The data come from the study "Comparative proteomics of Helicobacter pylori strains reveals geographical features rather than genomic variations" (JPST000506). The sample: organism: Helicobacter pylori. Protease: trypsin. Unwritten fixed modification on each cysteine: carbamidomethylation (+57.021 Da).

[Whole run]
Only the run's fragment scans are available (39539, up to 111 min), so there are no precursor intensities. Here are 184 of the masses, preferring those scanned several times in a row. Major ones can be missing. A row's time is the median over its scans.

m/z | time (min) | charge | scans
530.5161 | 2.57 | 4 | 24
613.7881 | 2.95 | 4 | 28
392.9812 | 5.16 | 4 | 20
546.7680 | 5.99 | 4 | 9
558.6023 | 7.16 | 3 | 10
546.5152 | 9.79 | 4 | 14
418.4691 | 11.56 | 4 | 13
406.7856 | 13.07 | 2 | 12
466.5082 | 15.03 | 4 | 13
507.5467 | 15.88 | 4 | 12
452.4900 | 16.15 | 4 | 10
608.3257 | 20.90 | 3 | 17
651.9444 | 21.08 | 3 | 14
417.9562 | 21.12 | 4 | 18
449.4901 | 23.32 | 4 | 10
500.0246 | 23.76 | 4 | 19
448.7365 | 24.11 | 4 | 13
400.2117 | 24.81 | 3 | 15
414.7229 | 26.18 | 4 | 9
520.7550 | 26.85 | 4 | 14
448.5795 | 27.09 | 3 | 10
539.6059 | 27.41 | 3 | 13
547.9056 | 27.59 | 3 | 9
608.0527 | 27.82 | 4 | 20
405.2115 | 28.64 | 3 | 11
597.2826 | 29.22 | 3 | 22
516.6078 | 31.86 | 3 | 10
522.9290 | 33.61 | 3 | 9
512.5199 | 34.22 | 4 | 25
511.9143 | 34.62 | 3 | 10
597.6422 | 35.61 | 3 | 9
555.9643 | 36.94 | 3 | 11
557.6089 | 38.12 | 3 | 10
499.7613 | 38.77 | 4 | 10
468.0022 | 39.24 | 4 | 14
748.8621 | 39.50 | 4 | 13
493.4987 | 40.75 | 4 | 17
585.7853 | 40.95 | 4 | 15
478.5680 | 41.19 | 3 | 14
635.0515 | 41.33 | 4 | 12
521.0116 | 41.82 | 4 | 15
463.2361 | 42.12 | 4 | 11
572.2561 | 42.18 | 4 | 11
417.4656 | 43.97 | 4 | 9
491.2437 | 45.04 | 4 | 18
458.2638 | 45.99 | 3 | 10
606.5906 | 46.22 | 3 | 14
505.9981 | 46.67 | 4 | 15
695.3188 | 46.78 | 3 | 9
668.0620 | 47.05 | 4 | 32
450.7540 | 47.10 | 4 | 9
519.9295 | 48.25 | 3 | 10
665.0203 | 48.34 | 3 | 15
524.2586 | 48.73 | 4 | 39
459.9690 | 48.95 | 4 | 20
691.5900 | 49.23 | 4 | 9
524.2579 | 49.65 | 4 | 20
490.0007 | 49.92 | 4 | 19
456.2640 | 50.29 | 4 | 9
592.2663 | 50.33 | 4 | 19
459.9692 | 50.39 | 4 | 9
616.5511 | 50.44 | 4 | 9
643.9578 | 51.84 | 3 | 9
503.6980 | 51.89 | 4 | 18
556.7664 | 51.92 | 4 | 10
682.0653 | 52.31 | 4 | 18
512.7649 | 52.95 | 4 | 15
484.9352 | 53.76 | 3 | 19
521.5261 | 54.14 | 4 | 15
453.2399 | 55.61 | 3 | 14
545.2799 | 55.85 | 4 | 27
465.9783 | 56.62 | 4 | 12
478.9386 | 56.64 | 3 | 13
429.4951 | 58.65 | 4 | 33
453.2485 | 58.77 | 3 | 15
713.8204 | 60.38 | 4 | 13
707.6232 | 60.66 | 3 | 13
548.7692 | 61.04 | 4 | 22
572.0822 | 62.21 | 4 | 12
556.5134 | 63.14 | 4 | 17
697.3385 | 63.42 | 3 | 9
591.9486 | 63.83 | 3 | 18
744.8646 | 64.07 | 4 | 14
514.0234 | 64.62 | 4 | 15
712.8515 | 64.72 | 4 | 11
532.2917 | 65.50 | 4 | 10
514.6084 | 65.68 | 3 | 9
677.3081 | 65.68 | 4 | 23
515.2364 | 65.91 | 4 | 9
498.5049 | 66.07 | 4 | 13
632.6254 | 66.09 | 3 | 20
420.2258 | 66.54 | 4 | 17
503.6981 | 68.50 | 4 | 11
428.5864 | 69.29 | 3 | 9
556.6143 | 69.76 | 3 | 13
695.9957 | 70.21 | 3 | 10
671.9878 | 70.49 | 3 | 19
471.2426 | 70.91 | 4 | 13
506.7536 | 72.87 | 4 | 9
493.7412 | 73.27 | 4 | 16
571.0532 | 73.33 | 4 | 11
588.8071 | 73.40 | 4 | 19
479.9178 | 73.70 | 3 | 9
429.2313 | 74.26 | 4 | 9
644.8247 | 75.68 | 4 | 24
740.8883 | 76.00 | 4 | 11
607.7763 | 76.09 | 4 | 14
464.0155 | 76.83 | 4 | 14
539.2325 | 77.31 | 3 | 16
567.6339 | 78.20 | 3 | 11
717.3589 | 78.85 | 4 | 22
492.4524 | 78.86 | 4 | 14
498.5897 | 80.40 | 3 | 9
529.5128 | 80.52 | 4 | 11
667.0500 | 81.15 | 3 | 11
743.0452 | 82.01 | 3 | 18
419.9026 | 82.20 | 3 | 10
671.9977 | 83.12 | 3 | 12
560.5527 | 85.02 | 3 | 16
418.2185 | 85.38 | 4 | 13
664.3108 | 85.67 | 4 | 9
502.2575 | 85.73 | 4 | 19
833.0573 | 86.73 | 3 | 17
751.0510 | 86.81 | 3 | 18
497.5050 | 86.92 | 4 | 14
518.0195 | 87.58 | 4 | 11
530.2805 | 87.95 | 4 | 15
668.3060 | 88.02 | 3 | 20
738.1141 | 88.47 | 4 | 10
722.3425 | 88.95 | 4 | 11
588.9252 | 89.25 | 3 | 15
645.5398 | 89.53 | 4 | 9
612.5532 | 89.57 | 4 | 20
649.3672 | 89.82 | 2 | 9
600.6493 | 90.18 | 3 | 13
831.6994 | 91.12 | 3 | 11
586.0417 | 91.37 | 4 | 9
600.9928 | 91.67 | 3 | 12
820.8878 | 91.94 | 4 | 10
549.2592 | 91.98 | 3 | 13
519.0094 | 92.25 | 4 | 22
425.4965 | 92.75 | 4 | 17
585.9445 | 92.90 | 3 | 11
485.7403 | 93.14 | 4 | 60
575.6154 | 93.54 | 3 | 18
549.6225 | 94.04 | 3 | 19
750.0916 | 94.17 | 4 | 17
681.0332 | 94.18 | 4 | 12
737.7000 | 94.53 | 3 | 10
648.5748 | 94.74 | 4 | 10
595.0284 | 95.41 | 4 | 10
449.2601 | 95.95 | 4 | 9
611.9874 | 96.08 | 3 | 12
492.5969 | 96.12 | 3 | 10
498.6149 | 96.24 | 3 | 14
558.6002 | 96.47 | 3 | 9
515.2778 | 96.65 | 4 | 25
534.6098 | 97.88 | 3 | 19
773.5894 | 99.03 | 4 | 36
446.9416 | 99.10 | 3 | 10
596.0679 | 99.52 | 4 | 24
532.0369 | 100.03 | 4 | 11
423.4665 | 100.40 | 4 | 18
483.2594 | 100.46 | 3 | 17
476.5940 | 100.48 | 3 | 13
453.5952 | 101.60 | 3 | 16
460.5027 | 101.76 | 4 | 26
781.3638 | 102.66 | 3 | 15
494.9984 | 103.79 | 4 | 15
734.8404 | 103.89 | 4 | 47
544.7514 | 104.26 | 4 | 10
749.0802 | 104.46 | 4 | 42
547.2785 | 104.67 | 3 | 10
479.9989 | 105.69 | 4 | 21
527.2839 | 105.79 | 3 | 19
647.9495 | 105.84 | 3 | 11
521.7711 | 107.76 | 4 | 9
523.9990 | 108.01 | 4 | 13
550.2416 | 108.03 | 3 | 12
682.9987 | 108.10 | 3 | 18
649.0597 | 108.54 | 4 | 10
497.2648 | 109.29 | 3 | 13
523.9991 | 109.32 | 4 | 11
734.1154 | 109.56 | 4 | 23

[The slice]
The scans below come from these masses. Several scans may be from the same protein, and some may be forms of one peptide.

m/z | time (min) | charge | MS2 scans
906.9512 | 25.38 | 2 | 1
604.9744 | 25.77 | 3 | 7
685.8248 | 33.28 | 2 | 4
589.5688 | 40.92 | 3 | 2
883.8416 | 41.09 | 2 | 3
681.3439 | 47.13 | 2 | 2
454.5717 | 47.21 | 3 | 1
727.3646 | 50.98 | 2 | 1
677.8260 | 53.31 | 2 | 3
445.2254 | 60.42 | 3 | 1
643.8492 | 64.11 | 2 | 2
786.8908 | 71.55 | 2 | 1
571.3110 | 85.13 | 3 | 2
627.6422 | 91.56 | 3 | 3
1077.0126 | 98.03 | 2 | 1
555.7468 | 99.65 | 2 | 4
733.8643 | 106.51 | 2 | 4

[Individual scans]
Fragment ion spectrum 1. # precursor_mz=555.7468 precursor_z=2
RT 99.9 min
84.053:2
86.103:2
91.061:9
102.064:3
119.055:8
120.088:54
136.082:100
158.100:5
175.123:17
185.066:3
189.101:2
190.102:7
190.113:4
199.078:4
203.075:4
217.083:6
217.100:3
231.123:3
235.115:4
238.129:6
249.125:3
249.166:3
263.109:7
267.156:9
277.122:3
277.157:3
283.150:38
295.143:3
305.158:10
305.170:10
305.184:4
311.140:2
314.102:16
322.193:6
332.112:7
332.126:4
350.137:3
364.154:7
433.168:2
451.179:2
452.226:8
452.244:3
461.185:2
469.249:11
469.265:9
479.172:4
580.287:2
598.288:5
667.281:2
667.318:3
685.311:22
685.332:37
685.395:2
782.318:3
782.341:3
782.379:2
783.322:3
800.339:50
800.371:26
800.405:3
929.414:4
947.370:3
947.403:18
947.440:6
Fragment matches: y1 175.123, y2 322.193, y3 469.249, y4 598.288, y5 685.332, y6 800.371, y7 947.440, b2 311.140, y2-NH3 305.158, y3-NH3 452.226, y4-H2O 580.287, y5-H2O 667.318, y6-H2O 782.341, y6-NH3 783.322, y7-H2O 929.414, a1 136.082, a2 283.150, internal-DSE-H2O 314.102, internal-DSE 332.112, internal-FDS-H2O 332.126, internal-FDS 350.137, internal-SEF 364.154
ID: YFDSEFFR
Conf.: 99%
Source protein: ParA family protein (F7218_06270, A0A1Q2PBS4)

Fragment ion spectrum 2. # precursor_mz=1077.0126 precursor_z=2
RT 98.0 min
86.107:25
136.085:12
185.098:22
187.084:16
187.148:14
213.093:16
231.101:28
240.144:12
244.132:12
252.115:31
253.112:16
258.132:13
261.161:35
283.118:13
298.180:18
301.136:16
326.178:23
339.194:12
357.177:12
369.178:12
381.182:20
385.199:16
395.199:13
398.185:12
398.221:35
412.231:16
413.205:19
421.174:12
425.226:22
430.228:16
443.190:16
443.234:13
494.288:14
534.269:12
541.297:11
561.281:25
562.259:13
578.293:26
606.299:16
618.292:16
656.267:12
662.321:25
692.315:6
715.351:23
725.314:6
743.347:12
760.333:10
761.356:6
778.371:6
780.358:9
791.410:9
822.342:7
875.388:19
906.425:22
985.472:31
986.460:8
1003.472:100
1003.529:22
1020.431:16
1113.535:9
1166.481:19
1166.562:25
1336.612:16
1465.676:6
Fragment matches: y2 261.161, y3 398.221, y4 561.281, y5 662.321, y7 906.425, y8 1003.472, y9 1166.562, y12 1465.676, b2 231.101, y2-NH3 244.132, y3-NH3 381.182, y6-H2O 791.410, y8-H2O 985.472, y8-NH3 986.460, y18-H2O(2+) 1003.529, b2-H2O 213.093, b3-H2O 326.178, b4-H2O 413.205, internal-PPFT 443.234, internal-PPFTY 606.299, internal-PPFTYH 743.347, internal-PFTYHN 760.333
ID: ETISVGTEGIYPPFTYHNK
Conf.: 99%
Source protein: Amino acid ABC transporter substrate-binding protein (HG562_04725, A0AAE7P9K7)

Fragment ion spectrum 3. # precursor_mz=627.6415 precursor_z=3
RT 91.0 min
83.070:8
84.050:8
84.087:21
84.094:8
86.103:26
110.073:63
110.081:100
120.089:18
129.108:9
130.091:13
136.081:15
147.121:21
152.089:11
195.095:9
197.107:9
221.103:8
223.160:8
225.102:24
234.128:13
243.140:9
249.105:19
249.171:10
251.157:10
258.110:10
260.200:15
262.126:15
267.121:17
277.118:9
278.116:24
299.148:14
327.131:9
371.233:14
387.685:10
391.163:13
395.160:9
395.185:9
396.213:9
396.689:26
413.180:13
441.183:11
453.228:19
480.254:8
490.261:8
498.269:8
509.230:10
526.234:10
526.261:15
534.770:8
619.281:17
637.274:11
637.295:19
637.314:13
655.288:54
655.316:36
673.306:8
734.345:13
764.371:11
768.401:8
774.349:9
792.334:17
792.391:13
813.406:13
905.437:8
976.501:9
Fragment matches: y2 260.200, y6 813.406, y7 976.501, b2 225.102, b4 413.180, b5 526.261, b6 655.316, b7 792.391, b7(2+) 396.689, b8 905.437, b8(2+) 453.228, b9(2+) 534.770, b11(2+) 673.306, y1-NH3 130.091, y3-H2O 371.233, b4-H2O 395.160, b6-H2O 637.295, b7-H2O 774.349, b7-H2O(2+) 387.685, a2 197.107, a5 498.269, a7 764.371, internal-NFE 391.163, internal-YYN 441.183, imm. H 110.073
ID: HSSTLEHLYYNFEIK
Conf.: 99%
Source protein: Flavin-dependent thymidylate synthase (thyX, A0A7K1NZK2)

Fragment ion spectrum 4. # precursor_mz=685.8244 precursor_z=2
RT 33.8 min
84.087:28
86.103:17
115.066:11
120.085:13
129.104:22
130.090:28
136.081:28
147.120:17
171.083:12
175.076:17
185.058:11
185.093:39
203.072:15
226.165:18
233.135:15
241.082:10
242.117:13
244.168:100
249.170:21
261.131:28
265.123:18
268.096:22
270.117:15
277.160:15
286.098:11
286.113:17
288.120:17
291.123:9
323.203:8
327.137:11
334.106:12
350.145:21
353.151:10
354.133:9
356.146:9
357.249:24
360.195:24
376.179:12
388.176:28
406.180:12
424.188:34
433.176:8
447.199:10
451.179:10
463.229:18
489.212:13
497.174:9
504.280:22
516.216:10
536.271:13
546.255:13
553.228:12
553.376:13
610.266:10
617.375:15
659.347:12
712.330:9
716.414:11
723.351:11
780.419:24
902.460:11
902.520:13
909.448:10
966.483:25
Fragment matches: y2 244.168, y3 357.249, y4 504.280, y5 617.375, y6 780.419, y7 909.448, y8 966.483, b2 203.072, y1-H2O 129.104, y1-NH3 130.090, y5-CH4SO 553.376, b2-H2O 185.058, b3-H2O 286.098, a2 175.076, internal-TGE 288.120, internal-YIM(ox) 424.188, internal-TGEY 451.179, internal-EYIM(ox) 553.228
ID: DSTTGEYIM(ox)IPK
Conf.: 99%
Source protein: ParA family protein (F7218_06270, A0A1Q2PBS4)

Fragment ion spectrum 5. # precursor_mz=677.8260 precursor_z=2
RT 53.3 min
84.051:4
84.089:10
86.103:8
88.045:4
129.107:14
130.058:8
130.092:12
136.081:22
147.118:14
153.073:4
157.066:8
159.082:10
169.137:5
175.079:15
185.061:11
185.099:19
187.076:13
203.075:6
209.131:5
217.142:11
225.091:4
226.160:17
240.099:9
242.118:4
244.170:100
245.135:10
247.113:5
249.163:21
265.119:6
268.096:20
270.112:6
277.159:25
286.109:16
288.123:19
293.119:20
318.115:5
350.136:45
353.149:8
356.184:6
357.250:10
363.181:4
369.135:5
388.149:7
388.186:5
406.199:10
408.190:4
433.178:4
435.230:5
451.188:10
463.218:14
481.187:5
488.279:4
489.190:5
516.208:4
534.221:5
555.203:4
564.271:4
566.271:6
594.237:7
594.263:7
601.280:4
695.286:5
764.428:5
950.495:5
Against scan 4, this peptide measures about 16.00 Da lighter. Recurring here: scan 4's y2 and y3. Moved by the same mass: that scan's y4 to 488.279, y6 to 764.428, y8 to 950.495.
Fragment matches: y1 147.118, y2 244.170, y3 357.250, y4 488.279, y6 764.428, y8 950.495, b2-H2O 185.061, b3-H2O 286.109, internal-TGE-H2O 270.112, internal-TGE 288.123, internal-GEY 350.136, internal-EYI-H2O 388.186, internal-EYI 406.199, internal-YIM 408.190, internal-TGEY 451.188, internal-GEYI 463.218
ID: DSTTGEYIMIPK
Conf.: 99%
Source protein: ParA family protein (F7218_06270, A0A1Q2PBS4)

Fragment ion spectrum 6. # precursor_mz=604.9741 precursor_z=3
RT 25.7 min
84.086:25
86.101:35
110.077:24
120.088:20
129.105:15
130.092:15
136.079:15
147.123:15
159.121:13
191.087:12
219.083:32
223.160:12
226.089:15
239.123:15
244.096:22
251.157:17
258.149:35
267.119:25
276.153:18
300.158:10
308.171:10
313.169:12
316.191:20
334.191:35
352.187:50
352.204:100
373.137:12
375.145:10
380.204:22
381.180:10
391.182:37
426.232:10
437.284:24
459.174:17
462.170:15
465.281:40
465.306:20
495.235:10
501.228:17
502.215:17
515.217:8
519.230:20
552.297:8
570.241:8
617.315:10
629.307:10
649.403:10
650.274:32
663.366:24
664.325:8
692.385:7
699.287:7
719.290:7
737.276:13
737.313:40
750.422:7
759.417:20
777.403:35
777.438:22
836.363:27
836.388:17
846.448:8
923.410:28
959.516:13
Fragment matches: y2 276.153, y3 391.182, y4 519.230, y5 650.274, y6 737.313, y7 836.388, y8 923.410, b3 352.204, b4 465.281, b6 663.366, b7 777.438, y1-H2O 129.105, y2-H2O 258.149, y4-H2O 501.228, y4-NH3 502.215, y6-H2O 719.290, y11-H2O(2+) 617.315, b3-H2O 334.191, b7-H2O 759.417, b7-H2O(2+) 380.204, b9-H2O 959.516, a4 437.284, internal-SM-CO 191.087, internal-SM 219.083, internal-QD 244.096, internal-QDE 373.137, internal-LPTN 426.232, internal-SMQD 462.170
ID: ITHLPTNISVSMQDEK
Conf.: 99%
Source protein: Peptide chain release factor 1 (prfA, Q9ZMZ0)

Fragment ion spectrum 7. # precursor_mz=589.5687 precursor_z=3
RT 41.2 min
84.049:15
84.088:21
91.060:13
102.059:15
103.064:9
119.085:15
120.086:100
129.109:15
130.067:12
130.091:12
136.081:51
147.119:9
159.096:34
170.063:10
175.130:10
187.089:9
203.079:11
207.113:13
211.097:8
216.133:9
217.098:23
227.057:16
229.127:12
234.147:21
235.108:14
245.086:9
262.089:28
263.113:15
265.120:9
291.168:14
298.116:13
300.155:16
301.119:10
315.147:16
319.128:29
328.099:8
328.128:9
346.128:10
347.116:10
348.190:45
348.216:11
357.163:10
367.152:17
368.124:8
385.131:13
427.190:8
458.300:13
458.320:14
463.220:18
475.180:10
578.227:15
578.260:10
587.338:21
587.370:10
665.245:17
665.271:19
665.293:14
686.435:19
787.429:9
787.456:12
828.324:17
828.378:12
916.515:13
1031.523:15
Fragment matches: y1 147.119, y2 234.147, y3 291.168, y4 348.190, y5 463.220, y6 578.227, y7 665.271, y8 828.324, b2 262.089, y1-NH3 130.091, y2-H2O 216.133, imm. E 102.059
ID: TCWQSFEYSDDGGSK
Conf.: 99%
Source protein: Flavin-dependent thymidylate synthase (thyX, A0A7K1NZK2)

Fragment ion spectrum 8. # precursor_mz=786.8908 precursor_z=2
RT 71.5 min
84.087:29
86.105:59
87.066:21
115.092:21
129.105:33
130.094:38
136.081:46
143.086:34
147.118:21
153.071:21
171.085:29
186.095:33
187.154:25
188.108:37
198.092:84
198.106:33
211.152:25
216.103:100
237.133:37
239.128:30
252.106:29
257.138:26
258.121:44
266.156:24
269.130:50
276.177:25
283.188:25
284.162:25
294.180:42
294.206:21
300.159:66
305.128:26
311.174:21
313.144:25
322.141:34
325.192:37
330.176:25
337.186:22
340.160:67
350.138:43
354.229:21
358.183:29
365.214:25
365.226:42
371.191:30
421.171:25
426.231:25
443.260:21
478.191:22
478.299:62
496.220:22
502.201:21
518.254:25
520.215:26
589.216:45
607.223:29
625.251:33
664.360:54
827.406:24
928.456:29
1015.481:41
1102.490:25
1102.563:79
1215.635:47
Fragment matches: y1 147.118, y2 294.180, y3 365.214, y4 478.299, y6 664.360, y7 827.406, y8 928.456, y9 1015.481, y10 1102.563, y11 1215.635, b2 143.086, b4 358.183, b4-H2O 340.160, a4 330.176, internal-GEI 300.159, internal-TYG 322.141, internal-YGE 350.138, internal-GEIA 371.191
ID: AANTLSSTYGEIAFK
Conf.: 99%
Source protein: Amino acid ABC transporter substrate-binding protein (HG562_04725, A0AAE7P9K7)

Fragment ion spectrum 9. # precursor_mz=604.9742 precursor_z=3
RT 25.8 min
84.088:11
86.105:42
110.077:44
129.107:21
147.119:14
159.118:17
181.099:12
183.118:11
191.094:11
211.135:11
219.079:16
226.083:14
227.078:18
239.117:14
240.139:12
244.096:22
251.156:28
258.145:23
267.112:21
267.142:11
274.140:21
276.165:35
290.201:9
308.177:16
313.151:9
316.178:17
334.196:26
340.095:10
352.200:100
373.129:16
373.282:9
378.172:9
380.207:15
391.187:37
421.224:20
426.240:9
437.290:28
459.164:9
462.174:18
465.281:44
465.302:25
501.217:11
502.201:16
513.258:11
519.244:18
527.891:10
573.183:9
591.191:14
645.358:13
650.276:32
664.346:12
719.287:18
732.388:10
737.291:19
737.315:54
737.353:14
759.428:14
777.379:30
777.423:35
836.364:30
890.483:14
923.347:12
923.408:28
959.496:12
The same precursor as scan 6 and at about the same time. Shared peaks include scan 6's b3, b4, b7, y3, y5, y6 and y8.
Fragment matches: y2 276.165, y3 391.187, y4 519.244, y5 650.276, y6 737.315, y7 836.364, y8 923.408, b3 352.200, b4 465.281, b7 777.423, b8 890.483, y2-H2O 258.145, y4-H2O 501.217, y4-NH3 502.201, y6-H2O 719.287, b3-H2O 334.196, b6-H2O 645.358, b7-H2O 759.428, b7-H2O(2+) 380.207, b9-H2O 959.496, a4 437.290, internal-SM 219.079, internal-TH 239.117, internal-QD 244.096, internal-SVS 274.140, internal-PTN 313.151, internal-QDE 373.129, internal-LPTN 426.240, internal-PTNIS 513.258
ID: ITHLPTNISVSMQDEK
Conf.: 99%
Source protein: Peptide chain release factor 1 (prfA, Q9ZMZ0)

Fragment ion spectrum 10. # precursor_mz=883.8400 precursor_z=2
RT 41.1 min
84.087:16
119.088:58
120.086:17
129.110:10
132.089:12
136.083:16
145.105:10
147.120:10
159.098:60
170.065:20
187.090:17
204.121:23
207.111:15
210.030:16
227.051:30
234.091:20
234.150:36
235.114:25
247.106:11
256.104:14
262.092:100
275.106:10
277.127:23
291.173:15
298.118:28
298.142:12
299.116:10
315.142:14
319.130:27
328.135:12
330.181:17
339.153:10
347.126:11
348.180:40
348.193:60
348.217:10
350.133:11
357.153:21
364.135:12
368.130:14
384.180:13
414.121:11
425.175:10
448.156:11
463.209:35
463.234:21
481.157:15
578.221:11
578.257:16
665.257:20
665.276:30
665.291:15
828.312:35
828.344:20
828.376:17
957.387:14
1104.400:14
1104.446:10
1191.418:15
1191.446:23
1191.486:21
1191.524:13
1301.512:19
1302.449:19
The same neutral mass as scan 7, in a different charge state and at about the same time. Shared peaks include that scan's b2, y1, y2, y3, y4, y5 and y7.
Fragment matches: y1 147.120, y2 234.150, y3 291.173, y4 348.193, y5 463.209, y6 578.257, y7 665.276, y8 828.344, y9 957.387, y10 1104.446, y11 1191.486, b2 262.092, b3 448.156, y4-H2O 330.181, y12-H2O 1301.512, a2 234.091, internal-YSDD 481.157
ID: TCWQSFEYSDDGGSK
Conf.: 99%
Source protein: Flavin-dependent thymidylate synthase (thyX, A0A7K1NZK2)

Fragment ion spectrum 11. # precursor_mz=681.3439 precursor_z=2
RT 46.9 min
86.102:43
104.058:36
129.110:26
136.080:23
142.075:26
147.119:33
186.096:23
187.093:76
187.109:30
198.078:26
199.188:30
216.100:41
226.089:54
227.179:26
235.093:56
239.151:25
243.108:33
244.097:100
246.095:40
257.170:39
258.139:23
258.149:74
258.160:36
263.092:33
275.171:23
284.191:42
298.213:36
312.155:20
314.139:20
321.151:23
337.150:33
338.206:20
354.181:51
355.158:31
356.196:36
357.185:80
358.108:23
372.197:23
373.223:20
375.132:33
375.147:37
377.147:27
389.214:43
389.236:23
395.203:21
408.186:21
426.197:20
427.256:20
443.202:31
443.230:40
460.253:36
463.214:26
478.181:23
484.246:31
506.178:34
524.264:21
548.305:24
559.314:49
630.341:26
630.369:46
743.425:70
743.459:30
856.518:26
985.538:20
Fragment matches: y2 275.171, y3 389.214, y4 460.253, y5 559.314, y6 630.369, y7 743.425, y8 856.518, y9 985.538, b2 263.092, b4 506.178, y2-NH3 258.149, y3-NH3 372.197, y4-NH3 443.230, a2 235.093, a4 478.181, internal-IIA 298.213, internal-AVAN 356.196, internal-MNE 375.132, internal-EIIA 427.256
ID: MMNEIIAVANQK
Conf.: 99%
Source protein: ParA family protein (F7218_06270, A0A1Q2PBS4)

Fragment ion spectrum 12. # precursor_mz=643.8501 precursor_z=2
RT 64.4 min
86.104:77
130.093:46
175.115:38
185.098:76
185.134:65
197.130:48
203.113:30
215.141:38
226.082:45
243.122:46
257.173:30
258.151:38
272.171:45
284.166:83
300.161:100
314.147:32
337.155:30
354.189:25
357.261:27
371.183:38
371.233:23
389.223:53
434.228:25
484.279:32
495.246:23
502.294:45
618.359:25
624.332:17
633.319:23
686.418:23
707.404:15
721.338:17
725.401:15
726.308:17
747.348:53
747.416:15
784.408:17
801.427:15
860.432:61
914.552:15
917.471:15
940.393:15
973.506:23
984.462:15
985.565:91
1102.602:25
Fragment matches: y1 175.115, y3 434.228, y5 633.319, y6 747.348, y7 860.432, y8 973.506, y9 1102.602, b2 185.134
ID: ALELINQAMQR
Conf.: 99%
Source protein: Amino acid ABC transporter substrate-binding protein (HG562_04725, A0AAE7P9K7)

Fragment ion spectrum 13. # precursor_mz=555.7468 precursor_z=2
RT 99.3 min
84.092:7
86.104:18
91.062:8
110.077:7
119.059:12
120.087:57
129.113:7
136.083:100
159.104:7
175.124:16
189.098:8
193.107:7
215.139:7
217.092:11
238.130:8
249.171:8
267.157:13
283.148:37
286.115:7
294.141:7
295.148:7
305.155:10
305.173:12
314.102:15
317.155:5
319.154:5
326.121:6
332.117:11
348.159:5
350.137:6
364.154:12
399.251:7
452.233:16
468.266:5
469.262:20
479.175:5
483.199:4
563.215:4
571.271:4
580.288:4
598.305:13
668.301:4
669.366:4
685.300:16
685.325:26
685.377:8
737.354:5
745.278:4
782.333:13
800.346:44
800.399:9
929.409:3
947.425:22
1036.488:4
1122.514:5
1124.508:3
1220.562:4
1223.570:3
The same precursor as scan 1. The peaks in common include that scan's y1, y5 and y7.
Fragment matches: y1 175.124, y3 469.262, y4 598.305, y5 685.325, y6 800.346, y7 947.425, y2-NH3 305.155, y3-NH3 452.233, y4-H2O 580.288, y5-NH3 668.301, y6-H2O 782.333, y7-H2O 929.409, a2 283.148, internal-FDS 350.137, internal-SEF 364.154, internal-FDSE 479.175, imm. R 129.113
ID: YFDSEFFR
Conf.: 99%
Source protein: ParA family protein (F7218_06270, A0A1Q2PBS4)

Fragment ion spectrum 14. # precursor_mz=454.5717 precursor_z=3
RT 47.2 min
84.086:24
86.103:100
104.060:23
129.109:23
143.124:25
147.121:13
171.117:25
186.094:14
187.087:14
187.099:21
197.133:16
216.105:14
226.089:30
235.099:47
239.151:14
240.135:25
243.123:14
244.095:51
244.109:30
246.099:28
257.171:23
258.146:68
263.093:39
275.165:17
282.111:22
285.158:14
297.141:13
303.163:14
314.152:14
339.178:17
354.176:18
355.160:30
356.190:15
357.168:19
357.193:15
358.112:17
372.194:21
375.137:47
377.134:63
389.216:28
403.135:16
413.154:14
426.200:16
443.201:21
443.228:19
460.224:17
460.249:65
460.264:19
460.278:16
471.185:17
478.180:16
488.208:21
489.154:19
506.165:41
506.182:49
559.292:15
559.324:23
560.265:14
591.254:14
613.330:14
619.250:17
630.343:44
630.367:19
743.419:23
The same neutral mass as scan 11, at another charge and at about the same time. Recurring here: scan 11's b2, b4, y2, y3, y4, y5, y6 and y7.
Fragment matches: y2 275.165, y3 389.216, y4 460.249, y5 559.324, y6 630.367, y7 743.419, b2 263.093, b3 377.134, b4 506.182, b5 619.250, y2-NH3 258.146, y3-NH3 372.194, y4-NH3 443.228, y6-NH3 613.330, b4-NH3 489.154, a2 235.099, a4 478.180, internal-VAN 285.158, internal-ANQ 314.152, internal-AVAN 356.190, internal-MNE 375.137
ID: MMNEIIAVANQK
Conf.: 99%
Source protein: ParA family protein (F7218_06270, A0A1Q2PBS4)

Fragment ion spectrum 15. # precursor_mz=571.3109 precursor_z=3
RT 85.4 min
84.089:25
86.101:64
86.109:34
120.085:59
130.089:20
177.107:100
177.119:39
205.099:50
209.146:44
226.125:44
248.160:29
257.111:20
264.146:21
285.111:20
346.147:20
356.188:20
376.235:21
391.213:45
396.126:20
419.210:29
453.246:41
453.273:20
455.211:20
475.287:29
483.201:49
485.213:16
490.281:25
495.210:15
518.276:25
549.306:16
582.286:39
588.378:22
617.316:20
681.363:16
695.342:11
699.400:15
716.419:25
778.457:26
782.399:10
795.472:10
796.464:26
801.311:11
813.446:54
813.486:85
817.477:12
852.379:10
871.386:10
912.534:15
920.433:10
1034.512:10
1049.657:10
Fragment matches: y2 248.160, y4 475.287, y5 588.378, y6 716.419, y7 813.486, y8 912.534, b2 205.099, y1-NH3 130.089, y6-NH3 699.400, y7-H2O 795.472, y7-NH3 796.464, a2 177.107, internal-PTM(ox) 346.147, internal-QLN 356.188, internal-PQLN 453.246, internal-PTM(ox)H 483.201, internal-TM(ox)HV 485.213
ID: GFLPTM(ox)HVPQLNLTK
Conf.: 99%
Source protein: ParA family protein (F7218_06270, A0A1Q2PBS4)

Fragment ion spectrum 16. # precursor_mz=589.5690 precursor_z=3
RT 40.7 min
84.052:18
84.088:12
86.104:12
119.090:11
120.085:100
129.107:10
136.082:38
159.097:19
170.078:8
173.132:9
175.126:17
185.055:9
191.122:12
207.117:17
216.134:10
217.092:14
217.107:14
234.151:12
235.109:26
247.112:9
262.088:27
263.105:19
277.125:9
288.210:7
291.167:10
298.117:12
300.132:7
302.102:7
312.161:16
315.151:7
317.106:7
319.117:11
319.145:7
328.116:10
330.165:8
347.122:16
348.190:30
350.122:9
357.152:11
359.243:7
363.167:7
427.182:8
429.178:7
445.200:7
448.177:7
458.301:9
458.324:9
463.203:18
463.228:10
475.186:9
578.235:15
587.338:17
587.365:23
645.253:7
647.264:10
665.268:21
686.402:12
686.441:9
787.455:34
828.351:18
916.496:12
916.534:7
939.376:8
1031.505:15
Same precursor as scan 7. The peaks in common include scan 7's b2, y2, y3, y4, y6 and y7.
Fragment matches: y2 234.151, y3 291.167, y4 348.190, y5 463.203, y6 578.235, y7 665.268, y8 828.351, b2 262.088, b3 448.177, b7 939.376, y1-H2O 129.107, y2-H2O 216.134, y4-H2O 330.165, y5-H2O 445.200, y7-H2O 647.264, b5-H2O 645.253, internal-DGGS 317.106, internal-QSF 363.167, internal-CWQ 475.186, imm. F 120.085
ID: TCWQSFEYSDDGGSK
Conf.: 99%
Source protein: Flavin-dependent thymidylate synthase (thyX, A0A7K1NZK2)

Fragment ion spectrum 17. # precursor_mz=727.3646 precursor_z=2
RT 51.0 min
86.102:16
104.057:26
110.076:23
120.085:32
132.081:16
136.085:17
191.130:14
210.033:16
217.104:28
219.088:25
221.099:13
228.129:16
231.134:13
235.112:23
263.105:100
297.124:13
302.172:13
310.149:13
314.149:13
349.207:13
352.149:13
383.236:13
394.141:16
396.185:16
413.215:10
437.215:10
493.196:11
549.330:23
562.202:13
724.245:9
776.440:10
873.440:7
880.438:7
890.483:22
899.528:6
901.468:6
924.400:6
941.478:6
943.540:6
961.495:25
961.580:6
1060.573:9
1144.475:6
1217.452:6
Fragment matches: y3 349.207, y5 549.330, y7 776.440, y8 890.483, y9 961.495, y10 1060.573, b2 263.105, b3 394.141, b4 493.196, y2-NH3 231.134, y8-NH3 873.440, y8-NH3(2+) 437.215, y9-H2O 943.540, a1 120.085, a2 235.112, internal-QV 228.129, internal-SLT 302.172, internal-VANQ 413.215
ID: FDMVANQVSLTTK
Conf.: 99%
Source protein: Amino acid ABC transporter substrate-binding protein (HG562_04725, A0AAE7P9K7)

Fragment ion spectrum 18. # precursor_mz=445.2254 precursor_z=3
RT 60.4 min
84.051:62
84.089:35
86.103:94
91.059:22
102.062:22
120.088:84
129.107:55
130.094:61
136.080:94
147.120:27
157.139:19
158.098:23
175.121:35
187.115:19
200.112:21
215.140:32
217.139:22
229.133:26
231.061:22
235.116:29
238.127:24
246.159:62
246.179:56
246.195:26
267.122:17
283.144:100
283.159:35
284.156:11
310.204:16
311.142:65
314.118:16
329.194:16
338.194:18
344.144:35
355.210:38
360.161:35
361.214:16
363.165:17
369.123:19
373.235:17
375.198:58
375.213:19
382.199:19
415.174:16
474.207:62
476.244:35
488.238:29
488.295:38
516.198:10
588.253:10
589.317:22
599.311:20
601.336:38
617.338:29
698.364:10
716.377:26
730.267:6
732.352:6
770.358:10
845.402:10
Fragment matches: y1 175.121, y2 246.159, y3 375.198, y4 488.295, y5 617.338, y6 732.352, b3 373.235, b3(2+) 187.115, b4 488.238, b5 601.336, b6 716.377, b7 845.402, y1-NH3 158.098, y2-NH3 229.133, y5-H2O 599.311, b3-H2O 355.210, b6-H2O 698.364, internal-DLD 344.144, internal-PFD 360.161
ID: KPFDLDELEAR with an M+1 precursor
Conf.: 99%
Source protein: Two-component regulator (BCM300_01308, A0A238GWL7)

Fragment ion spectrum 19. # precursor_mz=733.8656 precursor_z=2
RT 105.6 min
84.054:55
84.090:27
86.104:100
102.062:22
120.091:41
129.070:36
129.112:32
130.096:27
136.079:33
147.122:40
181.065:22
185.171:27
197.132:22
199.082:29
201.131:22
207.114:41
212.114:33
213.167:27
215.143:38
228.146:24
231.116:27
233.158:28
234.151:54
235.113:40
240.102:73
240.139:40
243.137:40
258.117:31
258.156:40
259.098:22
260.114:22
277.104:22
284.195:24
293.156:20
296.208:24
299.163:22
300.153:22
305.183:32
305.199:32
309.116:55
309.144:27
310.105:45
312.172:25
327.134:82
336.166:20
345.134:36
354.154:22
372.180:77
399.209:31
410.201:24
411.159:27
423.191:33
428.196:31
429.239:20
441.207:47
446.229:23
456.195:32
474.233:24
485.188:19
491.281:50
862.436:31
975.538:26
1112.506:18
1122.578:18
Fragment matches: y2 234.151, y3 305.183, y5 491.281, y8 862.436, y9 975.538, y10 1122.578, b2 258.117, b3 345.134, b2-H2O 240.102, b3-H2O 327.134, internal-IEE 372.180, internal-EISV 429.239
ID: EQSFIEEISVASK
Conf.: 99%
Source protein: a variant or close relative of Peptide chain release factor 1 (prfA, Q9ZMZ0)

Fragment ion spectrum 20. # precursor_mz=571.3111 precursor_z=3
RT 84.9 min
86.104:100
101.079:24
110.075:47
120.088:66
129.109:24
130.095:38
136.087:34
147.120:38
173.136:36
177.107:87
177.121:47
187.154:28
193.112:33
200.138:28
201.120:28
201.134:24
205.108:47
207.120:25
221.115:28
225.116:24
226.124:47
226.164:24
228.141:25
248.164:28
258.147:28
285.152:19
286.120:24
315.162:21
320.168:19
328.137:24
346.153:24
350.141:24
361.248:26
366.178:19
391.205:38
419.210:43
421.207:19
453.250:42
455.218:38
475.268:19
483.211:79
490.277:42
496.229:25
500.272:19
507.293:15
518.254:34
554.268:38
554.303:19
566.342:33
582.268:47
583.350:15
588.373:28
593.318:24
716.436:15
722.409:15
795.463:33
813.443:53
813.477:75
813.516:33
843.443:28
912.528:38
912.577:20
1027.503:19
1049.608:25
The same precursor as scan 15. The peaks in common include scan 15's y2, y5, y6, y7 and y8.
Fragment matches: y2 248.164, y3 361.248, y5 588.373, y6 716.436, y7 813.477, y8 912.528, y9 1049.608, y7-H2O 795.463, b10-NH3(2+) 554.268, a2 177.107
ID: GFLPTM(ox)HVPQLNLTK
Conf.: 99%
Source protein: ParA family protein (F7218_06270, A0A1Q2PBS4)

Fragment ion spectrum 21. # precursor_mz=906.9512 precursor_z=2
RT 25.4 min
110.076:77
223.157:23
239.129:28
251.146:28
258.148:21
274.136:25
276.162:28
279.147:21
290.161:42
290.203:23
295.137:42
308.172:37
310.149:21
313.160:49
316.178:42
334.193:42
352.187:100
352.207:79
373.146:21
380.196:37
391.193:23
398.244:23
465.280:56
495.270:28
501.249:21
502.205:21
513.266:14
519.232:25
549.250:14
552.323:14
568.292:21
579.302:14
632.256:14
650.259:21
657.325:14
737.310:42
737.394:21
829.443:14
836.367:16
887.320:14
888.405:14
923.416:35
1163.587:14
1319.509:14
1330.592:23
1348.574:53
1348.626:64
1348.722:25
The same neutral mass as scan 6, in a different charge state and at about the same time. Recurring here: scan 6's b3, b4, y2, y3, y4, y5, y6 and y8.
Fragment matches: y2 276.162, y3 391.193, y4 519.232, y5 650.259, y6 737.310, y7 836.367, y8 923.416, y12 1348.626, b3 352.207, b4 465.280, y2-H2O 258.148, y4-H2O 501.249, y4-NH3 502.205, y5-H2O 632.256, y12-H2O 1330.592, b3-H2O 334.193, internal-SVS 274.136, internal-PTNIS 513.266
ID: ITHLPTNISVSMQDEK
Conf.: 99%
Source protein: Peptide chain release factor 1 (prfA, Q9ZMZ0)

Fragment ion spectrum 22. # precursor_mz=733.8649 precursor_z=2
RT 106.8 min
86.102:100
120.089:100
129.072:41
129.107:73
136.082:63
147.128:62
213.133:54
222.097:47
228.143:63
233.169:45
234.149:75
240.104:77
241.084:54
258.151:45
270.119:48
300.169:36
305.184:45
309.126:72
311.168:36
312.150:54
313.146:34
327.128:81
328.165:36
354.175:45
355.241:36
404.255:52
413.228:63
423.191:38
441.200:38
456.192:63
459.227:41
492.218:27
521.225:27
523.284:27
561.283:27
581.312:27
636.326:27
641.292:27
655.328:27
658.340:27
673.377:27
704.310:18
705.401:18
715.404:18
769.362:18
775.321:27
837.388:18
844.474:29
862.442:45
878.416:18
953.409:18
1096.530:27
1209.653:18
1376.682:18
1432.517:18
Same precursor as scan 19. Recurring here: that scan's y2, y3 and y8.
Fragment matches: y2 234.149, y3 305.184, y4 404.255, y8 862.442, y11 1209.653, b4 492.218, y1-H2O 129.107, y7-H2O 715.404, y8-H2O 844.474, b2-H2O 240.104, b2-NH3 241.084, b3-H2O 327.128, internal-SVA 258.151
ID: EQSFIEEISVASK
Conf.: 99%
Source protein: a variant or close relative of Peptide chain release factor 1 (prfA, Q9ZMZ0)

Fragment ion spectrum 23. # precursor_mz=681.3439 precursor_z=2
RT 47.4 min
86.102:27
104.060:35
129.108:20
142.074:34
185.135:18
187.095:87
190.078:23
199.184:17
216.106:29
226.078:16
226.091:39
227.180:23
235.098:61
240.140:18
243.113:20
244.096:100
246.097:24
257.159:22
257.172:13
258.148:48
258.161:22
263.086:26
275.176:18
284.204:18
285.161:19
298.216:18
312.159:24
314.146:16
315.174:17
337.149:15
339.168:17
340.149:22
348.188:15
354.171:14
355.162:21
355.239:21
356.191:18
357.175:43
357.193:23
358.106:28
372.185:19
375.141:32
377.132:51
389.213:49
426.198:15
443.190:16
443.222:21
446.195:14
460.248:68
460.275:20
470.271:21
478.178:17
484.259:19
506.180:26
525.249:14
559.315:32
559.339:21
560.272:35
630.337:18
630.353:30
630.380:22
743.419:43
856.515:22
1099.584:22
Same precursor as scan 11. Recurring here: scan 11's b2, b4, y2, y3, y4, y5, y7 and y8.
Fragment matches: y2 275.176, y3 389.213, y4 460.248, y5 559.315, y6 630.353, y7 743.419, y8 856.515, y10 1099.584, b2 263.086, b3 377.132, b4 506.180, y2-H2O 257.159, y2-NH3 258.148, y3-NH3 372.185, y4-NH3 443.222, a2 235.098, a4 478.178, internal-ANQ 314.146, internal-NEI-H2O 339.168, internal-AVAN 356.191, internal-NEI 357.175
ID: MMNEIIAVANQK
Conf.: 99%
Source protein: ParA family protein (F7218_06270, A0A1Q2PBS4)

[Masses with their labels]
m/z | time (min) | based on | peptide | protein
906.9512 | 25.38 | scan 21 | ITHLPTNISVSMQDEK | prfA
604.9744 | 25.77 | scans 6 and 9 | ITHLPTNISVSMQDEK | prfA
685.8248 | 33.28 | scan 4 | DSTTGEYIM(ox)IPK | ParA family protein (A0A1Q2PBS4)
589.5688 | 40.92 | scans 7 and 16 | TCWQSFEYSDDGGSK | thyX
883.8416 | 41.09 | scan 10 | TCWQSFEYSDDGGSK | thyX
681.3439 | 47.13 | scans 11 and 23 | MMNEIIAVANQK | ParA family protein (A0A1Q2PBS4)
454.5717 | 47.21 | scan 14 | MMNEIIAVANQK | ParA family protein (A0A1Q2PBS4)
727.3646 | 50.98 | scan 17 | FDMVANQVSLTTK | Amino acid ABC transporter substrate-binding protein (A0AAE7P9K7)
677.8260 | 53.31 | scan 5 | DSTTGEYIMIPK | ParA family protein (A0A1Q2PBS4)
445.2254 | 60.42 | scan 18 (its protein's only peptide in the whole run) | KPFDLDELEAR with an M+1 precursor | Two-component regulator (A0A238GWL7) (rests on one peptide)
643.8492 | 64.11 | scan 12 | ALELINQAMQR | Amino acid ABC transporter substrate-binding protein (A0AAE7P9K7)
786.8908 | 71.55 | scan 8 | AANTLSSTYGEIAFK | Amino acid ABC transporter substrate-binding protein (A0AAE7P9K7)
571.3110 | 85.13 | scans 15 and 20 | GFLPTM(ox)HVPQLNLTK | ParA family protein (A0A1Q2PBS4)
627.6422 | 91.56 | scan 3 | HSSTLEHLYYNFEIK | thyX
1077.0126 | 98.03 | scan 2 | ETISVGTEGIYPPFTYHNK | Amino acid ABC transporter substrate-binding protein (A0AAE7P9K7)
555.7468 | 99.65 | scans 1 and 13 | YFDSEFFR | ParA family protein (A0A1Q2PBS4)
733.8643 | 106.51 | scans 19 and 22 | EQSFIEEISVASK | a variant or close relative of prfA

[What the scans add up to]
- Scans 1, 4, 5, 11, 13, 14, 15, 20 and 23: 4 peptides of ParA family protein (F7218_06270, A0A1Q2PBS4). These scans cover residues 1-12, 186-200 and 209-228 of its 265 residues.
- Scans 2, 8, 12 and 17: 4 peptides of Amino acid ABC transporter substrate-binding protein (HG562_04725, A0AAE7P9K7). These scans cover residues 32-50, 92-104, 143-157 and 226-236 of its 258 residues.
- Scans 3, 7, 10 and 16: 2 peptides of Flavin-dependent thymidylate synthase (thyX, A0A7K1NZK2). These scans cover residues 43-57 and 71-85 of its 231 residues.
- Scans 6, 9, 19, 21 and 22: 2 peptides of Peptide chain release factor 1 (prfA, Q9ZMZ0) or of its close relatives.